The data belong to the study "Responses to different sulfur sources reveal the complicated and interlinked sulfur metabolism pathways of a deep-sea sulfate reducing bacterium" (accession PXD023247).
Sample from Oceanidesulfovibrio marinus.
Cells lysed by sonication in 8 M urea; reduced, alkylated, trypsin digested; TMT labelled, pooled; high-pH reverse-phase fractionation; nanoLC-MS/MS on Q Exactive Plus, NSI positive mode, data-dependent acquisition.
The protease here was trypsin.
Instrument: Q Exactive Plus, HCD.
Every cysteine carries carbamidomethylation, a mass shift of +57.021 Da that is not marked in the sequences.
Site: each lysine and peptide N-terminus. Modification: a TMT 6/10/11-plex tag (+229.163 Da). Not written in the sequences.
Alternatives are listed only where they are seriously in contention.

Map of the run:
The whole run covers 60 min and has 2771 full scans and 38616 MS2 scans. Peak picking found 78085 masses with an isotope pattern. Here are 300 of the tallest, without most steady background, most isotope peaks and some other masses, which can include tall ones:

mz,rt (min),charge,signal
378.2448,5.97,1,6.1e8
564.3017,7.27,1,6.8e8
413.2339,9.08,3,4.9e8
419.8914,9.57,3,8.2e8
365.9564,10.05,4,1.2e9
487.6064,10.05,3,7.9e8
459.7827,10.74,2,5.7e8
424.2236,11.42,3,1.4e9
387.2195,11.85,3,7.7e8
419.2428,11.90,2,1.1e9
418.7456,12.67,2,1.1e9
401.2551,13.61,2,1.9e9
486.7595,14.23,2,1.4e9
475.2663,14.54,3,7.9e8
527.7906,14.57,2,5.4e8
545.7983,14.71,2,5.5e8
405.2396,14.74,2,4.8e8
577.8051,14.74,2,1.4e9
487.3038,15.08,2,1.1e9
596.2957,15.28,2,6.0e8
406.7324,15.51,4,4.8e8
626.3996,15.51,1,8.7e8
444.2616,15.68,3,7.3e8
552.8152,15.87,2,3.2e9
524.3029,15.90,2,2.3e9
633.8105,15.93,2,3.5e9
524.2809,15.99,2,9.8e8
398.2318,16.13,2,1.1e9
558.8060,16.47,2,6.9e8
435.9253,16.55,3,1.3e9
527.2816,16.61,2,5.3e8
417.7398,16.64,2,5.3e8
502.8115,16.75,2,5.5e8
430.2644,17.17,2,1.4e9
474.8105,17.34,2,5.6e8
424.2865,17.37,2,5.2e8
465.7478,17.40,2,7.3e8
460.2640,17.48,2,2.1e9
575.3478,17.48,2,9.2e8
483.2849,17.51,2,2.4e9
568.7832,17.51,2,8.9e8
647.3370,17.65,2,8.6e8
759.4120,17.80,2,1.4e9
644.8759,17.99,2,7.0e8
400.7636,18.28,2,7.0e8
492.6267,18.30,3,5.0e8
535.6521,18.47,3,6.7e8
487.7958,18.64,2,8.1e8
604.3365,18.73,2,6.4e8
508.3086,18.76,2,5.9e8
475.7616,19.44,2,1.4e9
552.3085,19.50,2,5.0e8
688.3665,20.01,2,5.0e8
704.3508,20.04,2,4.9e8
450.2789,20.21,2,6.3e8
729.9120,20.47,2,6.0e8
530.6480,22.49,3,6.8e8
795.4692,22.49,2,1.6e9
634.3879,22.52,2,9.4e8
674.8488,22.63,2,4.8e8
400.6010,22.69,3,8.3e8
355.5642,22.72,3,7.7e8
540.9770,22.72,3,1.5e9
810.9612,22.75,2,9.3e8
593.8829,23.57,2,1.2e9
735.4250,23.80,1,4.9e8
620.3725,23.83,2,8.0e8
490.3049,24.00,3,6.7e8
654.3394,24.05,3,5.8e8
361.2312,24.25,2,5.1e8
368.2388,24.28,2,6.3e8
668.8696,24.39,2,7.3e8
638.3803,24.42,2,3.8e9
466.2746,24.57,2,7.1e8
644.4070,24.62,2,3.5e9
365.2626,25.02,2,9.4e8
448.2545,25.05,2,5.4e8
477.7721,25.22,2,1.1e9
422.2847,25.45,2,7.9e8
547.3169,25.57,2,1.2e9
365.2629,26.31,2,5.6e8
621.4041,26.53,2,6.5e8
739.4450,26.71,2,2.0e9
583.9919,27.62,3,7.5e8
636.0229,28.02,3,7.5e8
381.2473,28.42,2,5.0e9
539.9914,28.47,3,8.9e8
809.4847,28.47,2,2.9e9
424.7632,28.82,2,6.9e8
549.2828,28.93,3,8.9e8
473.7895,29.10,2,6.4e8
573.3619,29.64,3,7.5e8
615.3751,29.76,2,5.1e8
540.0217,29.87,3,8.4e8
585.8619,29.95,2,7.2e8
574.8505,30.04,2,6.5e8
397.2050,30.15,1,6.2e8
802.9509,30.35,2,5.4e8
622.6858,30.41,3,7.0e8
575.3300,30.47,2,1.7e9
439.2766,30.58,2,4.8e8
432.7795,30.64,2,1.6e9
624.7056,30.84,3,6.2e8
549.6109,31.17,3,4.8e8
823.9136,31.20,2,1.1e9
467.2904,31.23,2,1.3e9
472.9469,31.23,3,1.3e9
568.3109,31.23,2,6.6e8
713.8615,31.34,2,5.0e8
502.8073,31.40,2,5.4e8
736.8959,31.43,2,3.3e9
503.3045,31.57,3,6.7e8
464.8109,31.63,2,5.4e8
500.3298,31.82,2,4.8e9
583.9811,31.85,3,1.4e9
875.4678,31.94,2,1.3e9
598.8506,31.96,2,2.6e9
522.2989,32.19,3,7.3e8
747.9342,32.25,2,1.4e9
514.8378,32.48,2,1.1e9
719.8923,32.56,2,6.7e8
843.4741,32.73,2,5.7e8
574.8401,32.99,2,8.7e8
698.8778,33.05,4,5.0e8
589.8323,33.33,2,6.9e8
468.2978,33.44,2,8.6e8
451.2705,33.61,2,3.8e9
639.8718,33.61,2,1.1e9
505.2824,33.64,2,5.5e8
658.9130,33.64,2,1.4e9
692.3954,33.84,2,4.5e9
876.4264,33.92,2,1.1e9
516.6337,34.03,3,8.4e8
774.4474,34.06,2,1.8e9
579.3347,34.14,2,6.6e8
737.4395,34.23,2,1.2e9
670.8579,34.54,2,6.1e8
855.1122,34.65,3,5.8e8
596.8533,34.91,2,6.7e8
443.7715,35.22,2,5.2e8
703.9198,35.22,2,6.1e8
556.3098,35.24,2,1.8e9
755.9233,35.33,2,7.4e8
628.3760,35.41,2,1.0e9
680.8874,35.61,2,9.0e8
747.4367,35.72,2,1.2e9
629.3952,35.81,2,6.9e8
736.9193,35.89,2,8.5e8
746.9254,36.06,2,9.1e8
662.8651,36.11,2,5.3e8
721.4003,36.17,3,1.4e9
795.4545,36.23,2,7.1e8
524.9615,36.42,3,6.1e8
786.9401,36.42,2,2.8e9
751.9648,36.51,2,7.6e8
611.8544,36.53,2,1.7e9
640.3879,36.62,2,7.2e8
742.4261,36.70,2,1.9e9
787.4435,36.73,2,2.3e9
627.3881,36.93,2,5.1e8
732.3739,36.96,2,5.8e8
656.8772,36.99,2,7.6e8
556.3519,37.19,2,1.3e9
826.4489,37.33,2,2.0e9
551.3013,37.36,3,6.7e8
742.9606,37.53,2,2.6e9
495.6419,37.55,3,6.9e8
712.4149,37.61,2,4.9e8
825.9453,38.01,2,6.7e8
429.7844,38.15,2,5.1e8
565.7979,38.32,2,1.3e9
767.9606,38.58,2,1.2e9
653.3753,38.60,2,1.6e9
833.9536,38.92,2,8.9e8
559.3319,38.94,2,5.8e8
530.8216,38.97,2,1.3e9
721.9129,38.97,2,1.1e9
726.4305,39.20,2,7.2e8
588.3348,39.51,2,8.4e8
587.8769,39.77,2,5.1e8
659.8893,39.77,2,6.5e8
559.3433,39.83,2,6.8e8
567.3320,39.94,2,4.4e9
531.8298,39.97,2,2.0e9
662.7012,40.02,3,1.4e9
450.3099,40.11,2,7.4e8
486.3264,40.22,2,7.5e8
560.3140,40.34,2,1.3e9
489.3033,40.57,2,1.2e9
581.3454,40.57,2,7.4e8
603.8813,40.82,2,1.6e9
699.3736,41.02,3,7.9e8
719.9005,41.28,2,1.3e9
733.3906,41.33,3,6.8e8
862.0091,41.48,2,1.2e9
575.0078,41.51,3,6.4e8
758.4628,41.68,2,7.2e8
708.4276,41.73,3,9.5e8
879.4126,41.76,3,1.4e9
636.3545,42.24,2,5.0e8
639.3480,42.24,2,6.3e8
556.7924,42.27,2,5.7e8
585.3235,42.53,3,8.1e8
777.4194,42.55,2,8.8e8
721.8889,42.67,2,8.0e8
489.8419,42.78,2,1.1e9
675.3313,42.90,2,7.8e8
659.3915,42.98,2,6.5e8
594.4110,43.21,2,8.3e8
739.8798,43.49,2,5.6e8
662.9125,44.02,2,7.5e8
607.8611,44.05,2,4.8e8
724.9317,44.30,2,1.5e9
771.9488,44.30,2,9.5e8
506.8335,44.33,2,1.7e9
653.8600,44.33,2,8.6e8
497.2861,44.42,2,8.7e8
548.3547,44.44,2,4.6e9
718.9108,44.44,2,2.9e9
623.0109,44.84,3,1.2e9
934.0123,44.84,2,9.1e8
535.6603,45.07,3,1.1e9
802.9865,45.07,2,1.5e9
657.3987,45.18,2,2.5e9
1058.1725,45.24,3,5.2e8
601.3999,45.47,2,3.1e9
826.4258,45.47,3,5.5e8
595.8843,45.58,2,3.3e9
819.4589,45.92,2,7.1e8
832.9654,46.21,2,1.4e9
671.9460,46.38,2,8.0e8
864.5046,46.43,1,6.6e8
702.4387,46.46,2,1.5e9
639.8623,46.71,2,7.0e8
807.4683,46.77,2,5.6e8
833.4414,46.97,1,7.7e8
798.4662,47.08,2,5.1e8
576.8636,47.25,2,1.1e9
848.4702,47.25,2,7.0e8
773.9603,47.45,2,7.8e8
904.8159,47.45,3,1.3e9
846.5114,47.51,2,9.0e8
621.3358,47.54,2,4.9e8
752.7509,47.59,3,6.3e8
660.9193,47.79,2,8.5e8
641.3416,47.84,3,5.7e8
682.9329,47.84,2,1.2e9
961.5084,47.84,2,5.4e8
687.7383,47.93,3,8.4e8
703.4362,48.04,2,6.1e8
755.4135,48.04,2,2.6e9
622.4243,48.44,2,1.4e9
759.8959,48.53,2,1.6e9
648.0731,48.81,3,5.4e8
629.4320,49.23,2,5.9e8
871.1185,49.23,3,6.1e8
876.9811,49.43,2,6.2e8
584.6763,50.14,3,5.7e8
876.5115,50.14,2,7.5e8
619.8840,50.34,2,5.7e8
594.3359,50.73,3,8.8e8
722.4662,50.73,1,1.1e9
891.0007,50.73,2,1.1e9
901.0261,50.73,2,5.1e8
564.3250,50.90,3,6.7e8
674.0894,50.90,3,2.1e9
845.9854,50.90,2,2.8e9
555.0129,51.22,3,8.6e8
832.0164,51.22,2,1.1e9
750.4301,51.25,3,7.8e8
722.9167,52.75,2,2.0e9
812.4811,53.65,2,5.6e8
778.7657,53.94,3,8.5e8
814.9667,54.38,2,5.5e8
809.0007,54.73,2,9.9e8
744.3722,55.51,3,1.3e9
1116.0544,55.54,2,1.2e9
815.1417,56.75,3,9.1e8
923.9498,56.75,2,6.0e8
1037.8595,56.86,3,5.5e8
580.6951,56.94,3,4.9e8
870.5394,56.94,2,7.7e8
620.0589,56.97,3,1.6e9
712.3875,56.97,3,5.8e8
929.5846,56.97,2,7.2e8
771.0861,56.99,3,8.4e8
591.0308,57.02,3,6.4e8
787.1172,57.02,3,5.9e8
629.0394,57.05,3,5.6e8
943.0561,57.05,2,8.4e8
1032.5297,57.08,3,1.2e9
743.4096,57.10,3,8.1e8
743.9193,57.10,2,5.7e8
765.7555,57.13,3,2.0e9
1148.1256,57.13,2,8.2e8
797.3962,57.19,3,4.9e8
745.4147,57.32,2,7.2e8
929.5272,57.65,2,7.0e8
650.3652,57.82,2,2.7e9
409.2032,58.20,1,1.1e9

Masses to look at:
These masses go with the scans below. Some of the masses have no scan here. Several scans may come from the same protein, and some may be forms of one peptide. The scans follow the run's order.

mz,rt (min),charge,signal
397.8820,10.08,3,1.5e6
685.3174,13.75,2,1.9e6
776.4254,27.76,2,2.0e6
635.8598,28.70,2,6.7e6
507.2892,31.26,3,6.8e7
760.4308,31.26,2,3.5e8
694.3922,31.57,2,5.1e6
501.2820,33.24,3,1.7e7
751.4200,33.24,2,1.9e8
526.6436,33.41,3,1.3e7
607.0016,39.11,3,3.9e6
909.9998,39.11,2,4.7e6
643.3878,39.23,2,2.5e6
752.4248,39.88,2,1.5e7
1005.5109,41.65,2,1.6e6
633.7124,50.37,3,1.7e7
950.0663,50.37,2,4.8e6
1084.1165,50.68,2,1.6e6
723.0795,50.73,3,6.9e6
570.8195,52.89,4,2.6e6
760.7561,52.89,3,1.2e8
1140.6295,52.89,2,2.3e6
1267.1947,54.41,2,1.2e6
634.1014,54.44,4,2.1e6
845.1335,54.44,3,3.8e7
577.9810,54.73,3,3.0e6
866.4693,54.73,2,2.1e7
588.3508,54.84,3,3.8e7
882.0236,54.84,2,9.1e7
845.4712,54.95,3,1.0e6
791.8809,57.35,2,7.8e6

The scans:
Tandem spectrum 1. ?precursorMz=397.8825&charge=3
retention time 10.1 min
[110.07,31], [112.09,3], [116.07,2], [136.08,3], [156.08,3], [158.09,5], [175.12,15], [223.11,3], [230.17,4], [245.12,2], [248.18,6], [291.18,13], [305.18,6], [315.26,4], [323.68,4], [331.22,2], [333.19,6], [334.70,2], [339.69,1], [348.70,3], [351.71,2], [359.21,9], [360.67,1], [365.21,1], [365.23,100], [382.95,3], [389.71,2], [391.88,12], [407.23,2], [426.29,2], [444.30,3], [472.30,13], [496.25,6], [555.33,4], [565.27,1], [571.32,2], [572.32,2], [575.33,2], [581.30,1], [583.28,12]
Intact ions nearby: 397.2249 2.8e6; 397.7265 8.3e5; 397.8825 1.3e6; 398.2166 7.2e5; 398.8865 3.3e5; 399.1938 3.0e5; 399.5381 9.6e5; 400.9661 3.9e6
Assigned peaks: 175.12 y1 +R; 333.19 y3 +AS; 496.25 y4 +Y; 583.28 y5 +S; 360.67 y6^2+ +H; 359.21 b1 +E; 472.30 b2 +L; 305.18 b3^2+ +H; 348.70 b4^2+ +S; 158.09 y1-NH3; 245.12 y2-NH3; 565.27 y5-H2O; 339.69 b4-H2O^2+; 331.22 a1; 444.30 a2; 391.88 p-H2O^3+; 110.07 imm(H); 112.09 imm(R-NH3); 136.08 imm(Y); 230.17 intact tag
Ranked matches: {"ELHSYASR": 0.99}

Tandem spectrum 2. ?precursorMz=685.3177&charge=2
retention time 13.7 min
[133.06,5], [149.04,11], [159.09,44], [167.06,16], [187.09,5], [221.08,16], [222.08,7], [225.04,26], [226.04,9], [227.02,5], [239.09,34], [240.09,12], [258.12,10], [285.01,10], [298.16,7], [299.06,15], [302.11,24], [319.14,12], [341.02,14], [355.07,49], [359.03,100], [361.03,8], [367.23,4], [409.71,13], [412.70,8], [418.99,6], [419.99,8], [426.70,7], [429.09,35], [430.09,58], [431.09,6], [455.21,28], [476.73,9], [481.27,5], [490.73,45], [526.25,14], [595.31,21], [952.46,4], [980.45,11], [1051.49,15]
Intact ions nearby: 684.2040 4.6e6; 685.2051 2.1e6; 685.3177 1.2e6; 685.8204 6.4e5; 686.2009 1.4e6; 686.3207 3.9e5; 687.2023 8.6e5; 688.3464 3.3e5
Assigned peaks: 133.06 y1 +N; 319.14 y2 +W; 367.23 b1 +H; 481.27 b2 +N; 595.31 b3 +N; 426.70 b5^2+ +PC; 455.21 b6^2+ +G; 980.45 b7 +A; 490.73 b7^2+; 1051.49 b8 +A; 526.25 b8^2+; 302.11 y2-NH3; 952.46 a7; 159.09 imm(W)
Ranked matches: {"HNNPCGAAWN": 0.99}

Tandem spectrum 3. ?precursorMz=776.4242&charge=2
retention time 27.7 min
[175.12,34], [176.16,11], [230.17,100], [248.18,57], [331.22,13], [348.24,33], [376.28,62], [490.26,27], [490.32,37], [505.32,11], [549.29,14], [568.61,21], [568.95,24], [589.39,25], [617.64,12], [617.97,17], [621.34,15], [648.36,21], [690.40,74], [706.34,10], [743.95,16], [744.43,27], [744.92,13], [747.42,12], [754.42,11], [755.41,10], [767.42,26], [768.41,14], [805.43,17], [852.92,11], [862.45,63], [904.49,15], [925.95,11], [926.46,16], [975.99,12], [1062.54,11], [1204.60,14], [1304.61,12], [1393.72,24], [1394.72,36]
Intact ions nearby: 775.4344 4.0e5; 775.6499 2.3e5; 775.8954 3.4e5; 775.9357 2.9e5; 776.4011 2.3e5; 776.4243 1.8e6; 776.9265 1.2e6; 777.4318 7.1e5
Assigned peaks: 376.28 y1 +K; 505.32 y2 +E; 690.40 y4 +GQ; 805.43 y5 +D; 904.49 y6 +V; 331.22 b1 +T; 549.29 b2 +W(+31.99); 648.36 b3 +V; 747.42 b4 +V; 862.45 b5 +D; 1204.60 y8-NH3; 767.42 p-H2O^2+; 230.17 intact tag
Ranked matches: {"TW(+31.99)VVDGQEK": 0.90}

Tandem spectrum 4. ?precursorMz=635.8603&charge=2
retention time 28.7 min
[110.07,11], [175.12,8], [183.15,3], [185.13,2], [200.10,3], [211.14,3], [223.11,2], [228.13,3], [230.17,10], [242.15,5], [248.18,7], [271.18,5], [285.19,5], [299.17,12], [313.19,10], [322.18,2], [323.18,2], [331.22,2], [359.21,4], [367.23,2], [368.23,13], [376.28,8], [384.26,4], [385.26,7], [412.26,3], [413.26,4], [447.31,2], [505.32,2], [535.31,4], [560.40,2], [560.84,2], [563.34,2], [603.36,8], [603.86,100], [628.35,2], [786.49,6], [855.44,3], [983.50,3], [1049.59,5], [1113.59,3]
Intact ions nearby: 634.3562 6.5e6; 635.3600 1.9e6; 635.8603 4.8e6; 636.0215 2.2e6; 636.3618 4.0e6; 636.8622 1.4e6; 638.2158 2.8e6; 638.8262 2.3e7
Assigned peaks: -
Ranked matches: none found
Part of the spectrum fits: AYVYEQHPELAK [z=3] - 376.28 y1; 447.31 y2; 560.40 y3; 563.34 b3; 786.49 y5; 855.44 b5; 983.50 b6

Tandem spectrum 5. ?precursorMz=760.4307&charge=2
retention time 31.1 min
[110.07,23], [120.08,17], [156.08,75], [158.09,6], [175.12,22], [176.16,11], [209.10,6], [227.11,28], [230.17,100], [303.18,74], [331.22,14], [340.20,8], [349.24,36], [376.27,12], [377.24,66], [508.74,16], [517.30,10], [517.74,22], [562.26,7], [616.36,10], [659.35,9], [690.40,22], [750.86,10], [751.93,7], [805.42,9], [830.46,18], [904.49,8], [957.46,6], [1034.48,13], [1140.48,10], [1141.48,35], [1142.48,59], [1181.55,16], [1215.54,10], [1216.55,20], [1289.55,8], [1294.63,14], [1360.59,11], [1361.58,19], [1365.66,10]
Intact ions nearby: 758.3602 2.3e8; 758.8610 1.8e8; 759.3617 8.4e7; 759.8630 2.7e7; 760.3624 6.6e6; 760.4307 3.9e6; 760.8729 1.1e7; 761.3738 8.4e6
Against scan 3, this peptide measures about 31.99 Da lighter. Recurring here: that scan's b1, y1, y4, y5 and y6. Moved by the same mass: that scan's b2 to 517.30, b3 to 616.36, b5 to 830.46.
Assigned peaks: 376.27 y1 +K; 690.40 y4 +GQE; 805.42 y5 +D; 904.49 y6 +V; 331.22 b1 +T; 517.30 b2 +W; 616.36 b3 +V; 830.46 b5 +VD; 230.17 intact tag
Ranked matches: {"TWVVDGQEK": 0.90}

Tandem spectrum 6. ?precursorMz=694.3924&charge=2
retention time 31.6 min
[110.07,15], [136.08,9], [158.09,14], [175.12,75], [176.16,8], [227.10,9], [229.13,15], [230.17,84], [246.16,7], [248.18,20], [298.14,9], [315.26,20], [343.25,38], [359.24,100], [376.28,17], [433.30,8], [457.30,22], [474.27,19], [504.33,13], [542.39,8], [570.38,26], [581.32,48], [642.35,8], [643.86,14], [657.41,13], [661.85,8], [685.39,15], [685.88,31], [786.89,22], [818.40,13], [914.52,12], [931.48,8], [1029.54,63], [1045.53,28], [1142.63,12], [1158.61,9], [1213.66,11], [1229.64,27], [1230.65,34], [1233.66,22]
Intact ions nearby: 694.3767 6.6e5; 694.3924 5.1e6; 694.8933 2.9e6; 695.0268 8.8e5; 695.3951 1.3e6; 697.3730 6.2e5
Assigned peaks: 175.12 y1 +R; 246.16 y2 +A; 359.24 y3 +L; 474.27 y4 +D; 818.40 y7 +SQE; 931.48 y8 +L; 1045.53 y9 +N; 343.25 b1 +L; 457.30 b2 +N; 570.38 b3 +L; 657.41 b4 +S; 914.52 b6 +QE; 1029.54 b7 +D; 1142.63 b8 +L; 1213.66 b9 +A; 158.09 y1-NH3; 229.13 y2-NH3; 315.26 a1; 542.39 a3; 685.39 p-H2O^2+; 685.88 p-NH3^2+; 230.17 intact tag
Ranked matches: {"LNLSQEDLAR": 0.99}

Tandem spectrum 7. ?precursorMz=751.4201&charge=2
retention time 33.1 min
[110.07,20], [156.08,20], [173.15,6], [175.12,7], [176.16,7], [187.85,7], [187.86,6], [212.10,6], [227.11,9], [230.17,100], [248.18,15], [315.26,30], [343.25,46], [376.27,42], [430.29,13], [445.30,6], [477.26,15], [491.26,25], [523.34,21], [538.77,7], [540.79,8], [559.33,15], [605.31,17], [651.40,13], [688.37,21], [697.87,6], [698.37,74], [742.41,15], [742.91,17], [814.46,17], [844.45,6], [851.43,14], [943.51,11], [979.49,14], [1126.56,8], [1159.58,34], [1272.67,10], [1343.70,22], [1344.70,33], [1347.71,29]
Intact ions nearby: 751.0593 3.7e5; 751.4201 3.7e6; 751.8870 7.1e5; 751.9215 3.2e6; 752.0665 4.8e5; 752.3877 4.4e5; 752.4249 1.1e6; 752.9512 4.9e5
Assigned peaks: 376.27 y1 +K; 523.34 y2 +F; 651.40 y3 +Q; 814.46 y4 +Y; 943.51 y5 +E; 1159.58 y7 +SE; 343.25 b1 +I; 430.29 b2 +S; 559.33 b3 +E; 688.37 b4 +E; 851.43 b5 +Y; 979.49 b6 +Q; 1126.56 b7 +F; 315.26 a1; 742.41 p-H2O^2+; 230.17 intact tag; 742.91 p-H2O^2+ iso1
Ranked matches: {"ISEEYQFK": 0.99}

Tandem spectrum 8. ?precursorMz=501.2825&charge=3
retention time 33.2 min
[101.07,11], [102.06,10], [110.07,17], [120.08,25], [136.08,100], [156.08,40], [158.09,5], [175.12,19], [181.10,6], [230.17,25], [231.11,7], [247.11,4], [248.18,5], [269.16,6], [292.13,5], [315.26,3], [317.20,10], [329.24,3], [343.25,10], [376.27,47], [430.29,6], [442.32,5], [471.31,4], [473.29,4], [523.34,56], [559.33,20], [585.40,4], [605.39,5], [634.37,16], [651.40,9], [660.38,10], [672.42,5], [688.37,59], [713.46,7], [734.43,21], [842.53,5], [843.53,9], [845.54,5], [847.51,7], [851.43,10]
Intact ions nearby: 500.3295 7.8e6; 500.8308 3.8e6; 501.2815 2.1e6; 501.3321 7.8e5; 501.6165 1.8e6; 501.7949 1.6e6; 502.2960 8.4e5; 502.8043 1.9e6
The same neutral mass as scan 7, at another charge and at about the same time. The peaks in common include that scan's b1, b2, b3, b4, b5, y1, y2 and y3.
Assigned peaks: 376.27 y1 +K; 523.34 y2 +F; 651.40 y3 +Q; 343.25 b1 +I; 430.29 b2 +S; 559.33 b3 +E; 688.37 b4 +E; 851.43 b5 +Y; 634.37 y3-NH3; 315.26 a1; 660.38 a4; 292.13 internal YQ; 101.07 imm(Q); 102.06 imm(E); 120.08 imm(F); 136.08 imm(Y); 230.17 intact tag
Ranked matches: {"ISEEYQFK": 0.99}

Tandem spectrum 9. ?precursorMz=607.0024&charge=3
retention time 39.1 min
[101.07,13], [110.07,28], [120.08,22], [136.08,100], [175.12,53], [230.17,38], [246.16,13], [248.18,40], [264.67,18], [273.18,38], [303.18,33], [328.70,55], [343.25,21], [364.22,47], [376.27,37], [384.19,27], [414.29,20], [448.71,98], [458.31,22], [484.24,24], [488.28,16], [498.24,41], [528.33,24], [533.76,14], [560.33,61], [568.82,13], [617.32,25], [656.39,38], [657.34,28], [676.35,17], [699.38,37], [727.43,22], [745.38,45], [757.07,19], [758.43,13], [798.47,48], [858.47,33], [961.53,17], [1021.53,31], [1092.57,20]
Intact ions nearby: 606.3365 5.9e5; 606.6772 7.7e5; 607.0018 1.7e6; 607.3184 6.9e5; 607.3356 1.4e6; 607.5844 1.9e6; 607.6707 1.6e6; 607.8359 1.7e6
Assigned peaks: 175.12 y1 +R; 246.16 y2 +A; 488.28 y4 +EI; 617.32 y5 +E; 745.38 y6 +Q; 858.47 y7 +L; 1021.53 y8 +Y; 1092.57 y9 +A; 343.25 b1 +I; 414.29 b2 +A; 528.33 b3 +N; 656.39 b4 +Q; 727.43 b5 +A; 798.47 b6 +A; 961.53 b7 +Y; 101.07 imm(Q); 136.08 imm(Y); 230.17 intact tag
Ranked matches: {"IANQAAYLQEEIAR": 0.99}

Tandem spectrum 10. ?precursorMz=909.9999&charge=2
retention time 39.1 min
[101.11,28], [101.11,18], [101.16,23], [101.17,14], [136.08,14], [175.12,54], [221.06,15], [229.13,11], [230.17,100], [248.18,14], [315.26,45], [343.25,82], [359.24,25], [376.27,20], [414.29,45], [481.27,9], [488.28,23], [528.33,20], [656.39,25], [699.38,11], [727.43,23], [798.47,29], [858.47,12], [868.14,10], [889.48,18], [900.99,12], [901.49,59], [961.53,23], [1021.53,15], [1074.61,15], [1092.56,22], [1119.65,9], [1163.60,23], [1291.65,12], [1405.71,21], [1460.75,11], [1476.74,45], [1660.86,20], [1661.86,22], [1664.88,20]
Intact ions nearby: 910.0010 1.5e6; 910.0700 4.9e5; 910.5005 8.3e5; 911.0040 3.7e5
The same neutral mass as scan 9, in a different charge state and at about the same time. The peaks in common include scan 9's b5, b6, b7, y1, y4, y7, y8 and y9.
Assigned peaks: 175.12 y1 +R; 359.24 y3 +IA; 488.28 y4 +E; 858.47 y7 +LQE; 1021.53 y8 +Y; 1092.56 y9 +A; 1163.60 y10 +A; 1291.65 y11 +Q; 1405.71 y12 +N; 1476.74 y13 +A; 343.25 b1 +I; 414.29 b2 +A; 528.33 b3 +N; 656.39 b4 +Q; 727.43 b5 +A; 798.47 b6 +A; 961.53 b7 +Y; 1074.61 b8 +L; 1460.75 b11 +QEE; 229.13 y2-NH3; 315.26 a1; 900.99 p-H2O^2+; 901.49 p-NH3^2+; 136.08 imm(Y); 230.17 intact tag
Ranked matches: {"IANQAAYLQEEIAR": 0.99}

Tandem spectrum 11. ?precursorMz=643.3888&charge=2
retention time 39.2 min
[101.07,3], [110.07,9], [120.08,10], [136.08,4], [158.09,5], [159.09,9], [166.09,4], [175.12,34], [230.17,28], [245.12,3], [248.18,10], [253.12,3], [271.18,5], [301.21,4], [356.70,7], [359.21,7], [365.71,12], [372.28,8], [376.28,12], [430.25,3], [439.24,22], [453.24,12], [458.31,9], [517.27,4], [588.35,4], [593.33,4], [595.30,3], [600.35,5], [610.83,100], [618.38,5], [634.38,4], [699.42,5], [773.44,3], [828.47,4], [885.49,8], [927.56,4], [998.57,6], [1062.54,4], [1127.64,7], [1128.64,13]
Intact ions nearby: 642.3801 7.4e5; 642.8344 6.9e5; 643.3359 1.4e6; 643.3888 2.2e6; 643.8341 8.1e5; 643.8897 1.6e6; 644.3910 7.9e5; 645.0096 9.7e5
Assigned peaks: 175.12 y1 +R; 458.31 y4 +GLI; 927.56 y9; 359.21 b1 +E; 430.25 b2 +A; 600.35 b4 +AV; 699.42 b5 +V; 828.47 b6 +E; 885.49 b7 +G; 998.57 b8 +L; 158.09 y1-NH3; 271.18 y2-NH3; 634.38 p-H2O^2+; 230.17 intact tag
Ranked matches: {"EAAVVEGLIR": 0.99}

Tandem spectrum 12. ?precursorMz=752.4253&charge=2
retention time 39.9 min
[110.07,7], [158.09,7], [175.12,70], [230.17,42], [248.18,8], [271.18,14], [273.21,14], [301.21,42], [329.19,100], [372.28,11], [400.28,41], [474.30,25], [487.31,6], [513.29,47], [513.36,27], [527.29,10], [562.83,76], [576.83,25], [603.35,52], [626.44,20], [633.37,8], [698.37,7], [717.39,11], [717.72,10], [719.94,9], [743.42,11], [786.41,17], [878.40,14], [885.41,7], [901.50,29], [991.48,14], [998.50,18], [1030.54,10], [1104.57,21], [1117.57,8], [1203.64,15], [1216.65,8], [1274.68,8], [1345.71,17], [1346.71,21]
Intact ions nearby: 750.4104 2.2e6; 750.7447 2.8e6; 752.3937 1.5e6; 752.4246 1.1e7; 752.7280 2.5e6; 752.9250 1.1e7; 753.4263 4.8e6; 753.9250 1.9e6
Assigned peaks: 175.12 y1 +R; 474.30 y4 +SVI; 603.35 y5 +E; 878.40 y7 +CD; 991.48 y8 +L; 1104.57 y9 +L; 1203.64 y10 +V; 301.21 b1 +A; 400.28 b2 +V; 513.36 b3 +L; 626.44 b4 +L; 901.50 b6 +CD; 1030.54 b7 +E; 1117.57 b8 +S; 1216.65 b9 +V; 158.09 y1-NH3; 271.18 y2-NH3; 273.21 a1; 372.28 a2; 743.42 p-H2O^2+; 230.17 intact tag
Ranked matches: {"AVLLCDESVIR": 0.99}

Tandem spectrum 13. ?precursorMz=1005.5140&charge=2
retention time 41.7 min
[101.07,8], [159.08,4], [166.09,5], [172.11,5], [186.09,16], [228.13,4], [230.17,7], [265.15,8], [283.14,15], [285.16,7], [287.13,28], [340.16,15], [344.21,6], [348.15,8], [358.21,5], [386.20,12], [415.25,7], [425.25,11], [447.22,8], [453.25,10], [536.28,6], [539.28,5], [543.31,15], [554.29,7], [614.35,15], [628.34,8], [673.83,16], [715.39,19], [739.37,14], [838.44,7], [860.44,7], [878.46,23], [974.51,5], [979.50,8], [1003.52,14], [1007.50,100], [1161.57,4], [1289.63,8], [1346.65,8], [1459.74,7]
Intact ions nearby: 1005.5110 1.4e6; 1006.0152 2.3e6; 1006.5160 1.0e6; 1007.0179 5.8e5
Assigned peaks: 166.09 y1 +F; 265.15 y2 +V; 1003.52 y10; 344.21 b1 +N; 415.25 b2 +A; 543.31 b3 +Q; 614.35 b4 +A; 715.39 b5 +T; 878.46 b6 +Y; 1007.50 b7 +E; 1161.57 b9 +PG; 1289.63 b10 +Q; 1346.65 b11 +G; 1459.74 b12 +I; 860.44 b6-H2O; 979.50 a7; 159.08 internal TG; 186.09 internal GQ; 228.13 internal QV; 283.14 internal PGQ; 285.16 internal GQV; 287.13 internal TGQ; 340.16 internal PGQG; 386.20 internal TGQV; 453.25 internal PGQGI; 554.29 internal PGQGIT; 101.07 imm(Q); 230.17 intact tag
Ranked matches: {"NAQATYEPGQGITGQVF": 0.99}

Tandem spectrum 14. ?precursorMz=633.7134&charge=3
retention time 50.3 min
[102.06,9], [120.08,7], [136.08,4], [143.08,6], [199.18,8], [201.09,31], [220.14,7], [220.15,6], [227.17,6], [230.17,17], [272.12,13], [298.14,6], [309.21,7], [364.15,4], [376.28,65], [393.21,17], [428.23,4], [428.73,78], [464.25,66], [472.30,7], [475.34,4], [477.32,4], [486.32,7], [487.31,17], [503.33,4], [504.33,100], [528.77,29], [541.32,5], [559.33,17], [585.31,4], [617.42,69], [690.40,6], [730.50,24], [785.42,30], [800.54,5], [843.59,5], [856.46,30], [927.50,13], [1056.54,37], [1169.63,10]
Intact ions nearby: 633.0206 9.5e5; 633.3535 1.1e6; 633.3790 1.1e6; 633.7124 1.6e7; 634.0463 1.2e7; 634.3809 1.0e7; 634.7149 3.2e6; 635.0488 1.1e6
Assigned peaks: 376.28 y1 +K; 504.33 y2 +Q; 617.42 y3 +I; 309.21 y3^2+; 730.50 y4 +L; 843.59 y5 +L; 472.30 b2 +EI; 559.33 b3 +S; 785.42 b5 +PE; 856.46 b6 +A; 927.50 b7 +A; 1056.54 b8 +E; 1169.63 b9 +L; 486.32 y2-H2O; 487.31 y2-NH3; 541.32 b3-H2O; 143.08 internal AA; 199.18 internal LL-CO; 201.09 internal EA; 227.17 internal LL; 272.12 internal EAA; 298.14 internal PEA; 102.06 imm(E); 230.17 intact tag
Ranked matches: {"EISPEAAELLIQK": 0.99}

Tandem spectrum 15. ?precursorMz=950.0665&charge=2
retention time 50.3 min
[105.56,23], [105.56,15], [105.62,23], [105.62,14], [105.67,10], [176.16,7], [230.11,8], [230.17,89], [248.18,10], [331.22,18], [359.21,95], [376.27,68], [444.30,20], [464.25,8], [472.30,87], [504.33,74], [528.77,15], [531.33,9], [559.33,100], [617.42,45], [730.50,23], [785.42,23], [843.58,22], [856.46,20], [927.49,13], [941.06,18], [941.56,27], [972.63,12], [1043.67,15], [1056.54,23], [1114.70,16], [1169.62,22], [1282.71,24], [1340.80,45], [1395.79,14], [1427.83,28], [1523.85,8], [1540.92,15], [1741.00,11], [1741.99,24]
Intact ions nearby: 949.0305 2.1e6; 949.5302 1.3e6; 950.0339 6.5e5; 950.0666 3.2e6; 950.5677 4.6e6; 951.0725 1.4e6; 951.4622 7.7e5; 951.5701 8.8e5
The same neutral mass as scan 14, in a different charge state and at about the same time. The peaks in common include that scan's b7, b8, b9, y1, y2, y3, y4 and y5.
Assigned peaks: 376.27 y1 +K; 504.33 y2 +Q; 617.42 y3 +I; 730.50 y4 +L; 843.58 y5 +L; 972.63 y6 +E; 1043.67 y7 +A; 1114.70 y8 +A; 1340.80 y10 +PE; 1427.83 y11 +S; 1540.92 y12 +I; 359.21 b1 +E; 472.30 b2 +I; 559.33 b3 +S; 785.42 b5 +PE; 856.46 b6 +A; 927.49 b7 +A; 1056.54 b8 +E; 1169.62 b9 +L; 1282.71 b10 +L; 1395.79 b11 +I; 1523.85 b12 +Q; 331.22 a1; 444.30 a2; 531.33 a3; 941.06 p-H2O^2+; 230.17 intact tag; 941.56 p-H2O^2+ iso1
Ranked matches: {"EISPEAAELLIQK": 0.99}

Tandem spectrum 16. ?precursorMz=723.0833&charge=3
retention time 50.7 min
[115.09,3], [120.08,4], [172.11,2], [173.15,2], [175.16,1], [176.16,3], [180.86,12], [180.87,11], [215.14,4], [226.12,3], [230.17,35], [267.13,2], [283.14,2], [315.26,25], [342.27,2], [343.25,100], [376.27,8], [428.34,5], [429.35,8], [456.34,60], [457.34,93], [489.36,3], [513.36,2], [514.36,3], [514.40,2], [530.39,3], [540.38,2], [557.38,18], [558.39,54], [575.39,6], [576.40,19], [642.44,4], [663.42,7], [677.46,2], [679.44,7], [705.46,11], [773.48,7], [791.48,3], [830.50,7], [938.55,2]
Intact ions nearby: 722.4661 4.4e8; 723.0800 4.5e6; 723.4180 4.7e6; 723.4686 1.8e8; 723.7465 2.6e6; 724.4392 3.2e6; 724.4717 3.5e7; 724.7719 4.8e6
Assigned peaks: 376.27 y1 +K; 489.36 y2 +L; 663.42 y4 +SS; 791.48 y5 +Q; 938.55 y6 +F; 343.25 b1 +I; 456.34 b2 +L; 642.44 b4 +SV; 773.48 b5 +M; 830.50 b6 +G; 315.26 a1; 428.34 a2; 226.12 internal PQ; 283.14 internal GPQ; 120.08 imm(F); 230.17 intact tag
Ranked matches: {"ILSVMGPQSSFQSSLK": 0.90}

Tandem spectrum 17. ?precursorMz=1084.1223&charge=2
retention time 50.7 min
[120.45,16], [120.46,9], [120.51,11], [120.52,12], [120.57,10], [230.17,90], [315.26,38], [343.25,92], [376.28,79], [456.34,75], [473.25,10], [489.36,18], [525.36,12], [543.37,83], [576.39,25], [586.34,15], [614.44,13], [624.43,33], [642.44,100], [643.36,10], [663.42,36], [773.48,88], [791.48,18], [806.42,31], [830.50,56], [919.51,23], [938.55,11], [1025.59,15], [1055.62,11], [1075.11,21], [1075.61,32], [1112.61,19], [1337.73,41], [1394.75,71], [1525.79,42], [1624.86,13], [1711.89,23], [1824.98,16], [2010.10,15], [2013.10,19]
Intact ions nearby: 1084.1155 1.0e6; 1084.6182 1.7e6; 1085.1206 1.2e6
The same neutral mass as scan 16, at another charge and at about the same time. Recurring here: that scan's b4, b5, b6, y1, y2, y4, y5 and y6.
Assigned peaks: 376.28 y1 +K; 489.36 y2 +L; 576.39 y3 +S; 663.42 y4 +S; 791.48 y5 +Q; 938.55 y6 +F; 1025.59 y7 +S; 1112.61 y8 +S; 1337.73 y10 +PQ; 1394.75 y11 +G; 1525.79 y12 +M; 1624.86 y13 +V; 1711.89 y14 +S; 1824.98 y15 +L; 343.25 b1 +I; 456.34 b2 +L; 543.37 b3 +S; 642.44 b4 +V; 773.48 b5 +M; 830.50 b6 +G; 1055.62 b8 +PQ; 525.36 b3-H2O; 624.43 b4-H2O; 315.26 a1; 614.44 a4; 1075.11 p-H2O^2+; 1075.61 p-NH3^2+; 230.17 intact tag
Ranked matches: {"ILSVMGPQSSFQSSLK": 0.90}

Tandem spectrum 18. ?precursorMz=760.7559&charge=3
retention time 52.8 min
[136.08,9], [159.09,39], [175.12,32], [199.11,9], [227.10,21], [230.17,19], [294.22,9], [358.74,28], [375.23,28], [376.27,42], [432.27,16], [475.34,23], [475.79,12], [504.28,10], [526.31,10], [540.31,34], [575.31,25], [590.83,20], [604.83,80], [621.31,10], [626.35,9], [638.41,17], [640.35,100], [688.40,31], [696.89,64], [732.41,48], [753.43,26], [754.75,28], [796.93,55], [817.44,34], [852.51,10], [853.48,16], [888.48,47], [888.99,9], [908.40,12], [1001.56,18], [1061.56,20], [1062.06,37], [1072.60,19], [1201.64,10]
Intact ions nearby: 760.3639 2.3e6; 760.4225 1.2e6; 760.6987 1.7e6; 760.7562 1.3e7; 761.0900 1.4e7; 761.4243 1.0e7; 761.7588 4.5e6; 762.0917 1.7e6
Assigned peaks: 175.12 y1 +R; 375.23 y3 +SI; 504.28 y4 +E; 575.31 y5 +A; 688.40 y6 +L; 817.44 y7 +E; 888.48 y8 +A; 1001.56 y9 +L; 1072.60 y10 +A; 1201.64 y11 +E; 294.22 b1^2+ +K; 358.74 b2^2+ +E; 432.27 b3^2+ +F; 475.79 b4^2+ +S; 540.31 b5^2+ +E; 604.83 b6^2+ +E; 640.35 b7^2+ +A; 696.89 b8^2+ +L; 732.41 b9^2+ +A; 796.93 b10^2+ +E; 853.48 b11^2+ +L; 888.99 b12^2+ +A; 754.75 p-H2O^3+; 230.17 intact tag
Ranked matches: {"KEFSEEALAELAESIR": 0.99}

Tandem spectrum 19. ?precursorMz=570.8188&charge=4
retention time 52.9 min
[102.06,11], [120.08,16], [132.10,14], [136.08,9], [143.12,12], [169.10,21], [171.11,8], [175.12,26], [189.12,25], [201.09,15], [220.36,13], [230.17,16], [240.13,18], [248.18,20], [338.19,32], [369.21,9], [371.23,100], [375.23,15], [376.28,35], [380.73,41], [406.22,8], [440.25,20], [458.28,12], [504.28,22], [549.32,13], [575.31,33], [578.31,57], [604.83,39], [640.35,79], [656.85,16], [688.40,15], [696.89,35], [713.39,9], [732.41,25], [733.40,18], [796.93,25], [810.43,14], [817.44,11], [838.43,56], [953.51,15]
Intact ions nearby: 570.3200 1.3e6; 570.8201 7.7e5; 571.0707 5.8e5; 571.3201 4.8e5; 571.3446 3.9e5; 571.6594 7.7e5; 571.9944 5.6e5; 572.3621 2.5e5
Same neutral mass as scan 18, at another charge and at about the same time. The peaks in common include that scan's b9^2+, b10^2+, y1, y3, y4, y5, y6 and y7.
Assigned peaks: 175.12 y1 +R; 375.23 y3 +SI; 504.28 y4 +E; 575.31 y5 +A; 688.40 y6 +L; 817.44 y7 +E; 604.83 b6^2+; 640.35 b7^2+ +A; 696.89 b8^2+ +L; 732.41 b9^2+ +A; 796.93 b10^2+ +E; 953.51 b13^2+ +LAE; 656.85 y12-H2O^2+; 201.09 internal EA; 102.06 imm(E); 120.08 imm(F); 230.17 intact tag
Ranked matches: {"KEFSEEALAELAESIR": 0.99}

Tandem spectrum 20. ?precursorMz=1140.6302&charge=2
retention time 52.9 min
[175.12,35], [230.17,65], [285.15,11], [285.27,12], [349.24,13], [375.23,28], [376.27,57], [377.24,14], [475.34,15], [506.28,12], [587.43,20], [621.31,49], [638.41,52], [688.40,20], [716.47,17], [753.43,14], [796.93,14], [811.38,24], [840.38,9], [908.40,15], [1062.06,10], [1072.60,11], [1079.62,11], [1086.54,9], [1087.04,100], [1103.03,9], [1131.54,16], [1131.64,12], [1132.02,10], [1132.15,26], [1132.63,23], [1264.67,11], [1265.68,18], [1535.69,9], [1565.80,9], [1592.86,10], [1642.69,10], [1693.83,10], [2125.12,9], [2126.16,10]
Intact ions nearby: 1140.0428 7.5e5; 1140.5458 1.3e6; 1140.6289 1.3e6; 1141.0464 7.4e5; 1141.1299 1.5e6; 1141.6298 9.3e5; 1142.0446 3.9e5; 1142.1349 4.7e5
Same neutral mass as scan 18, in a different charge state and at about the same time. The peaks in common include scan 18's b10^2+, y1, y3, y6 and y10.
Assigned peaks: 175.12 y1 +R; 375.23 y3 +SI; 688.40 y6 +LAE; 1072.60 y10; 1693.83 y15; 587.43 b1 +K; 716.47 b2 +E; 1079.62 b5 +FSE; 1592.86 b10; 796.93 b10^2+; 230.17 intact tag
Ranked matches: {"KEFSEEALAELAESIR": 0.90}

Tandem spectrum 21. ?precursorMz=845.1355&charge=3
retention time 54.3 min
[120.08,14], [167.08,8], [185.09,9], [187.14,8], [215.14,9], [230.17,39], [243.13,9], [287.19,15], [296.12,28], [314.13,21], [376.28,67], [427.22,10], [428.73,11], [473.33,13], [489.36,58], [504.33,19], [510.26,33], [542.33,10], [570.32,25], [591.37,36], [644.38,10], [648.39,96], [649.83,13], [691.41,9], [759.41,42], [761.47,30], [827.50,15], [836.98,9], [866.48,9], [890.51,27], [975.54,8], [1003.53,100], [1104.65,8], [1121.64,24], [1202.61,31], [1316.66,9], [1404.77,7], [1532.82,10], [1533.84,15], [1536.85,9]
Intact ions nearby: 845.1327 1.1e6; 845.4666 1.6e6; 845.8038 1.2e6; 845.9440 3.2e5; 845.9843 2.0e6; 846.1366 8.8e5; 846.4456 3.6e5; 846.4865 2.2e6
Assigned peaks: 376.28 y1 +K; 504.33 y2 +Q; 591.37 y3 +S; 648.39 y4 +G; 761.47 y5 +L; 890.51 y6 +E; 1104.65 y8 +TI; 644.38 b4; 759.41 b5 +D; 1003.53 b7 +PF; 1316.66 b10 +PSE; 167.08 internal PS-H2O; 185.09 internal PS; 187.14 internal LT-CO; 215.14 internal LT; 243.13 internal EL; 296.12 internal PSE-H2O; 314.13 internal PSE; 427.22 internal PSEL; 120.08 imm(F); 230.17 intact tag
Ranked matches: {"TLAEDPFPSELTIELGSQK": 0.99}
Likely also present: GPWPSFVSDIK [z=2] - 489.36 y2; 570.32 b3; 691.41 y4; 1121.64 y8; 1202.61 b9; 1404.77 y10

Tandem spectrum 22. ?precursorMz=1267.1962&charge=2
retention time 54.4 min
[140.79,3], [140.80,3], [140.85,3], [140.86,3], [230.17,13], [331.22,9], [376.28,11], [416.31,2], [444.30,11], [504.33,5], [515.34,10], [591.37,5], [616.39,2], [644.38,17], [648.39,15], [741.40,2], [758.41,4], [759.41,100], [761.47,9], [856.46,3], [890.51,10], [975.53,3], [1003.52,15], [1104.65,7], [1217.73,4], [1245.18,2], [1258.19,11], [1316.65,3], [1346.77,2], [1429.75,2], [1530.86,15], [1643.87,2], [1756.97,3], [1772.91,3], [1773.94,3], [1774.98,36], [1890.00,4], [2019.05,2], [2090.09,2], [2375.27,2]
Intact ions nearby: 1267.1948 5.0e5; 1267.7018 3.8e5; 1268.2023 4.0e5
Same neutral mass as scan 21, in a different charge state and at about the same time. Shared peaks include scan 21's b10, y1, y2, y3, y4, y5, y6 and y8.
Assigned peaks: 376.28 y1 +K; 504.33 y2 +Q; 591.37 y3 +S; 648.39 y4 +G; 761.47 y5 +L; 890.51 y6 +E; 1104.65 y8 +TI; 1217.73 y9 +L; 1346.77 y10 +E; 1530.86 y12 +PS; 1774.98 y14 +PF; 1890.00 y15 +D; 2019.05 y16 +E; 2090.09 y17 +A; 331.22 b1 +T; 444.30 b2 +L; 515.34 b3 +A; 644.38 b4 +E; 759.41 b5 +D; 856.46 b6 +P; 1003.52 b7 +F; 1316.65 b10 +PSE; 1429.75 b11 +L; 1643.87 b13 +TI; 1772.91 b14 +E; 1756.97 y14-H2O; 741.40 b5-H2O; 416.31 a2; 616.39 a4; 975.53 a7; 1258.19 p-H2O^2+; 230.17 intact tag
Ranked matches: {"TLAEDPFPSELTIELGSQK": 0.99}

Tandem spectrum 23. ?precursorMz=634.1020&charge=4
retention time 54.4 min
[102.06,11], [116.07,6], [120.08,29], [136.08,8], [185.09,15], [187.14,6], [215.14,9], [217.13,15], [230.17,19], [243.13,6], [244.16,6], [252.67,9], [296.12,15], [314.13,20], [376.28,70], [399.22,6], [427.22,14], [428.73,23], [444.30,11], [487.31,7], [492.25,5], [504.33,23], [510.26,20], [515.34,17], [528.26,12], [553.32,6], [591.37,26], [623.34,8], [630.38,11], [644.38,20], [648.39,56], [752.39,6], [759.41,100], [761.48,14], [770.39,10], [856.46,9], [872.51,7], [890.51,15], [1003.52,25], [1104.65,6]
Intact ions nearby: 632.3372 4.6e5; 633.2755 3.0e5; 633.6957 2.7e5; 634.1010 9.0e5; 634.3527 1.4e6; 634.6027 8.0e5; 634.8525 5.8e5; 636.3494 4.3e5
Same neutral mass as scan 22, at another charge and at about the same time. The peaks in common include that scan's b7, y1, y2, y3, y4, y5, y6 and y8.
Assigned peaks: 376.28 y1 +K; 504.33 y2 +Q; 252.67 y2^2+; 591.37 y3 +S; 648.39 y4 +G; 761.48 y5 +L; 890.51 y6 +E; 1104.65 y8 +TI; 444.30 b2 +TL; 515.34 b3 +A; 644.38 b4 +E; 759.41 b5 +D; 856.46 b6 +P; 1003.52 b7 +F; 487.31 y2-NH3; 244.16 y2-NH3^2+; 630.38 y4-H2O; 185.09 internal PS; 187.14 internal LT-CO; 215.14 internal LT; 243.13 internal EL; 296.12 internal PSE-H2O; 314.13 internal PSE; 427.22 internal PSEL; 528.26 internal PSELT; 102.06 imm(E); 120.08 imm(F); 230.17 intact tag
Ranked matches: {"TLAEDPFPSELTIELGSQK": 0.99}

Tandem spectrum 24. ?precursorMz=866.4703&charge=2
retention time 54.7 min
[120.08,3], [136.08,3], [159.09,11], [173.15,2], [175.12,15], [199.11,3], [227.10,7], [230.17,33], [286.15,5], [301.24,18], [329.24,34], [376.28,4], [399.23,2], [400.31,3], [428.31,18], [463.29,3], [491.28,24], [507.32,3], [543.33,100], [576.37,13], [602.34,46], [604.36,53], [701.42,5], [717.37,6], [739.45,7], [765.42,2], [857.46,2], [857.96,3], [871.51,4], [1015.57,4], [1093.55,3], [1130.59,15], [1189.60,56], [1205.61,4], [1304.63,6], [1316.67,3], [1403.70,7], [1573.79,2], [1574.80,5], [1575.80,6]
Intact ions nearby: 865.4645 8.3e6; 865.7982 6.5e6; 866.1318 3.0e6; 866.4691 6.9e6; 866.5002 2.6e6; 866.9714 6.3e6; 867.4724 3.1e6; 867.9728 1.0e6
Assigned peaks: 175.12 y1 +R; 602.34 y4 +WLQ; 717.37 y5 +D; 1189.60 y9; 1304.63 y10 +D; 1403.70 y11 +V; 329.24 b1 +V; 428.31 b2 +V; 543.33 b3 +D; 739.45 b5 +PV; 1015.57 b7 +FE; 1130.59 b8 +D; 1316.67 b9 +W; 286.15 y2-NH3; 399.23 y3-NH3; 301.24 a1; 400.31 a2; 857.46 p-H2O^2+; 120.08 imm(F); 159.09 imm(W); 230.17 intact tag; 857.96 p-H2O^2+ iso1
Ranked matches: {"VVDPVFEDWLQR": 0.99}

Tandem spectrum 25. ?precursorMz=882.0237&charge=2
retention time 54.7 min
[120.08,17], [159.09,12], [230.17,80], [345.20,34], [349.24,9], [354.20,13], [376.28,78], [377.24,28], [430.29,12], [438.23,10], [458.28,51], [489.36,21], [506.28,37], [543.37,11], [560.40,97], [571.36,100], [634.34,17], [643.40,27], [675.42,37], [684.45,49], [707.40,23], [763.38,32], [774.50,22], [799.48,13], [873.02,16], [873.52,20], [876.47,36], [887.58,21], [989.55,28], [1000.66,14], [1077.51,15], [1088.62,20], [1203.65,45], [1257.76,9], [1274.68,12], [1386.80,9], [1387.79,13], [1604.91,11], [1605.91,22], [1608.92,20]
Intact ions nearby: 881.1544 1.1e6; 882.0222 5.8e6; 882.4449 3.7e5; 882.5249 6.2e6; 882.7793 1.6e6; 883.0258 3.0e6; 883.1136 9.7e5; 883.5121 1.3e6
Assigned peaks: 376.28 y1 +K; 489.36 y2 +L; 560.40 y3 +A; 675.42 y4 +D; 887.58 y6 +LV; 1000.66 y7 +L; 1257.76 y9 +QE; 1386.80 y10 +E; 377.24 b1 +F; 506.28 b2 +E; 634.34 b3 +Q; 763.38 b4 +E; 876.47 b5 +L; 989.55 b6 +L; 1088.62 b7 +V; 1203.65 b8 +D; 1274.68 b9 +A; 543.37 y3-NH3; 349.24 a1; 873.02 p-H2O^2+; 873.52 p-NH3^2+; 120.08 imm(F); 230.17 intact tag
Ranked matches: {"FEQELLVDALK": 0.99}

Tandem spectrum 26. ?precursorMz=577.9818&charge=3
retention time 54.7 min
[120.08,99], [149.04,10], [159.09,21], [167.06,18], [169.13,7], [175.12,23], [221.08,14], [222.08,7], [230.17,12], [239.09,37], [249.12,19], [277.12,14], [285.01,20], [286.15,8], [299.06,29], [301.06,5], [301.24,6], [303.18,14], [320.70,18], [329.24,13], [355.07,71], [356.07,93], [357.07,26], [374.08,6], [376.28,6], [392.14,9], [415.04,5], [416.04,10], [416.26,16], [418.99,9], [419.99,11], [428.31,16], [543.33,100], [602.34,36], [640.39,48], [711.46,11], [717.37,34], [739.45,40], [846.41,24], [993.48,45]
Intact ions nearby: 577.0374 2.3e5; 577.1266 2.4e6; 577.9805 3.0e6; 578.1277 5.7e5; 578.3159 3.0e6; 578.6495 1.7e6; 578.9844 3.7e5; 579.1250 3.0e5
The same neutral mass as scan 24, in a different charge state and at about the same time. The peaks in common include that scan's b1, b2, b3, b5, y1, y4 and y5.
Assigned peaks: 175.12 y1 +R; 303.18 y2 +Q; 416.26 y3 +L; 602.34 y4 +W; 717.37 y5 +D; 846.41 y6 +E; 993.48 y7 +F; 329.24 b1 +V; 428.31 b2 +V; 543.33 b3 +D; 640.39 b4 +P; 739.45 b5 +V; 286.15 y2-NH3; 301.24 a1; 711.46 a5; 249.12 internal FE-CO; 277.12 internal FE; 392.14 internal FED; 120.08 imm(F); 159.09 imm(W); 230.17 intact tag
Ranked matches: {"VVDPVFEDWLQR": 0.99}

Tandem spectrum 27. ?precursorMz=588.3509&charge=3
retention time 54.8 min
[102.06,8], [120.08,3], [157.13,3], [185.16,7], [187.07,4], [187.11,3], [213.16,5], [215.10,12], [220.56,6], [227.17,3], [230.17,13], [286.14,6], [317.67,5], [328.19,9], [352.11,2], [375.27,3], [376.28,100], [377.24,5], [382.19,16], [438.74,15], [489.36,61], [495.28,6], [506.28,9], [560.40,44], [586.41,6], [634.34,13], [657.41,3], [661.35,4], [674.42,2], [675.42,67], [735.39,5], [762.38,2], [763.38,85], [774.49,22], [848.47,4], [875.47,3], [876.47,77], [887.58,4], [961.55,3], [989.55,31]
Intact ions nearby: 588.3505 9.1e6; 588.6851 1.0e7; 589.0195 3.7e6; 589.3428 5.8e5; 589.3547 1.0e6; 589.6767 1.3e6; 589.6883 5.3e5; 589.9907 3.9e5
Same neutral mass as scan 25, in a different charge state and at about the same time. Recurring here: that scan's b4, b5, b6, y1, y2, y3, y4 and y6.
Assigned peaks: 376.28 y1 +K; 489.36 y2 +L; 560.40 y3 +A; 675.42 y4 +D; 774.49 y5 +V; 887.58 y6 +L; 377.24 b1 +F; 506.28 b2 +E; 634.34 b3 +Q; 763.38 b4 +E; 876.47 b5 +L; 989.55 b6 +L; 657.41 y4-H2O; 735.39 a4; 848.47 a5; 961.55 a6; 185.16 internal LV-CO; 187.07 internal DA; 187.11 internal VD-CO; 213.16 internal LV; 215.10 internal VD; 227.17 internal LL; 286.14 internal VDA; 328.19 internal LVD; 102.06 imm(E); 120.08 imm(F); 230.17 intact tag
Ranked matches: {"FEQELLVDALK": 0.99}

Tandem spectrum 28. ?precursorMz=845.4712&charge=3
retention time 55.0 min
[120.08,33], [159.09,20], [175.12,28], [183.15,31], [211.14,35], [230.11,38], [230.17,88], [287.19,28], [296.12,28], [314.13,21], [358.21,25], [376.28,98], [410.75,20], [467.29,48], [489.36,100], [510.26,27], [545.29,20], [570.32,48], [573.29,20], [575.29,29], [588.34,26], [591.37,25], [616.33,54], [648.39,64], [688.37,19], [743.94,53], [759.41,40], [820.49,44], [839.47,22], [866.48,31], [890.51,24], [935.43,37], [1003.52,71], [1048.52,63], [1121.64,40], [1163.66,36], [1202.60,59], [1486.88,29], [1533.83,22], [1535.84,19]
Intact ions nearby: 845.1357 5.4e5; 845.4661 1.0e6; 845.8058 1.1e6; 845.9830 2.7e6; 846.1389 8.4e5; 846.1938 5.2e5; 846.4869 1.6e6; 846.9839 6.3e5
Assigned peaks: 376.28 y1 +K; 591.37 y3 +SQ; 648.39 y4 +G; 890.51 y6 +EL; 839.47 y13^2+; 759.41 b5; 1003.52 b7 +PF; 296.12 internal PSE-H2O; 314.13 internal PSE; 120.08 imm(F); 230.17 intact tag
Ranked matches: {"TLAEDPFPSELTIELGSQK with an M+1 precursor": 0.85}

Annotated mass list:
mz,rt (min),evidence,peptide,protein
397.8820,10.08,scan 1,ELHSYASR,Chromosome partitioning protein ParB (A0A6P1ZJU7)
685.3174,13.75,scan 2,HNNPCGAAWN,IMP cyclohydrolase (A0A6P1ZNU9)
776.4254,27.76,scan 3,TW(+31.99)VVDGQEK,IMP cyclohydrolase (A0A6P1ZNU9)
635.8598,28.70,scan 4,unknown,-
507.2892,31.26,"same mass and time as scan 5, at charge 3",TWVVDGQEK,IMP cyclohydrolase (A0A6P1ZNU9)
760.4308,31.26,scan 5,TWVVDGQEK,IMP cyclohydrolase (A0A6P1ZNU9)
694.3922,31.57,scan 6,LNLSQEDLAR,Chromosome partitioning protein ParB (A0A6P1ZJU7)
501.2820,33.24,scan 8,ISEEYQFK,Chromosome partitioning protein ParB (A0A6P1ZJU7)
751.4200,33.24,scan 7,ISEEYQFK,Chromosome partitioning protein ParB (A0A6P1ZJU7)
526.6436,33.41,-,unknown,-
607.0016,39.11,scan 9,IANQAAYLQEEIAR,GAF domain-containing protein (A0A6P1ZES4)
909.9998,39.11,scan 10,IANQAAYLQEEIAR,GAF domain-containing protein (A0A6P1ZES4)
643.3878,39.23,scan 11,EAAVVEGLIR,MarR family transcriptional regulator (A0ABX6NMK1)
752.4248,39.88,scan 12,AVLLCDESVIR,GAF domain-containing protein (A0A6P1ZES4)
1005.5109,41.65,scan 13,NAQATYEPGQGITGQVF,GAF domain-containing protein (A0A6P1ZES4)
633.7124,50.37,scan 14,EISPEAAELLIQK,MarR family transcriptional regulator (A0ABX6NMK1)
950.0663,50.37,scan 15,EISPEAAELLIQK,MarR family transcriptional regulator (A0ABX6NMK1)
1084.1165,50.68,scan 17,ILSVMGPQSSFQSSLK,GAF domain-containing protein (A0A6P1ZES4)
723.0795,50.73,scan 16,ILSVMGPQSSFQSSLK,GAF domain-containing protein (A0A6P1ZES4)
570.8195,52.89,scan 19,KEFSEEALAELAESIR,Chromosome partitioning protein ParB (A0A6P1ZJU7)
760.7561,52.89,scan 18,KEFSEEALAELAESIR,Chromosome partitioning protein ParB (A0A6P1ZJU7)
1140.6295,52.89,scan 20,KEFSEEALAELAESIR,Chromosome partitioning protein ParB (A0A6P1ZJU7)
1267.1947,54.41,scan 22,TLAEDPFPSELTIELGSQK,IMP cyclohydrolase (A0A6P1ZNU9)
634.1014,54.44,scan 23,TLAEDPFPSELTIELGSQK,IMP cyclohydrolase (A0A6P1ZNU9)
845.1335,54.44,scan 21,TLAEDPFPSELTIELGSQK,IMP cyclohydrolase (A0A6P1ZNU9)
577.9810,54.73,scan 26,VVDPVFEDWLQR,MarR family transcriptional regulator (A0ABX6NMK1)
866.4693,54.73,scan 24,VVDPVFEDWLQR,MarR family transcriptional regulator (A0ABX6NMK1)
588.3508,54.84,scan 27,FEQELLVDALK,GAF domain-containing protein (A0A6P1ZES4)
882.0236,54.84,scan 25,FEQELLVDALK,GAF domain-containing protein (A0A6P1ZES4)
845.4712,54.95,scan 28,TLAEDPFPSELTIELGSQK with an M+1 precursor,IMP cyclohydrolase (A0A6P1ZNU9)
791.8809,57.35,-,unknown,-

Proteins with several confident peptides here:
- Scans 1, 6, 7, 8, 18, 19 and 20: 4 peptides of Chromosome partitioning protein ParB (DQK91_04125, A0A6P1ZJU7). These scans cover residues 45-60, 143-152 and 256-271 of its 303 residues.
- Scans 2, 3, 5, 21, 22, 23 and 28: 3 peptides of IMP cyclohydrolase (DQK91_04830, A0A6P1ZNU9). These scans cover residues 10-28, 35-43 and 126-135 of its 426 residues.
- Scans 9, 10, 12, 13, 16, 17, 25 and 27: 5 peptides of GAF domain-containing protein (DQK91_13385, A0A6P1ZES4). These scans cover residues 21-36, 74-90, 172-185, 435-445 and 474-484 of its 526 residues.
- Scans 11, 14, 15, 24 and 26: 3 peptides of MarR family transcriptional regulator (E8L03_18875, A0ABX6NMK1). These scans cover residues 216-225, 287-299 and 406-417 of its 420 residues.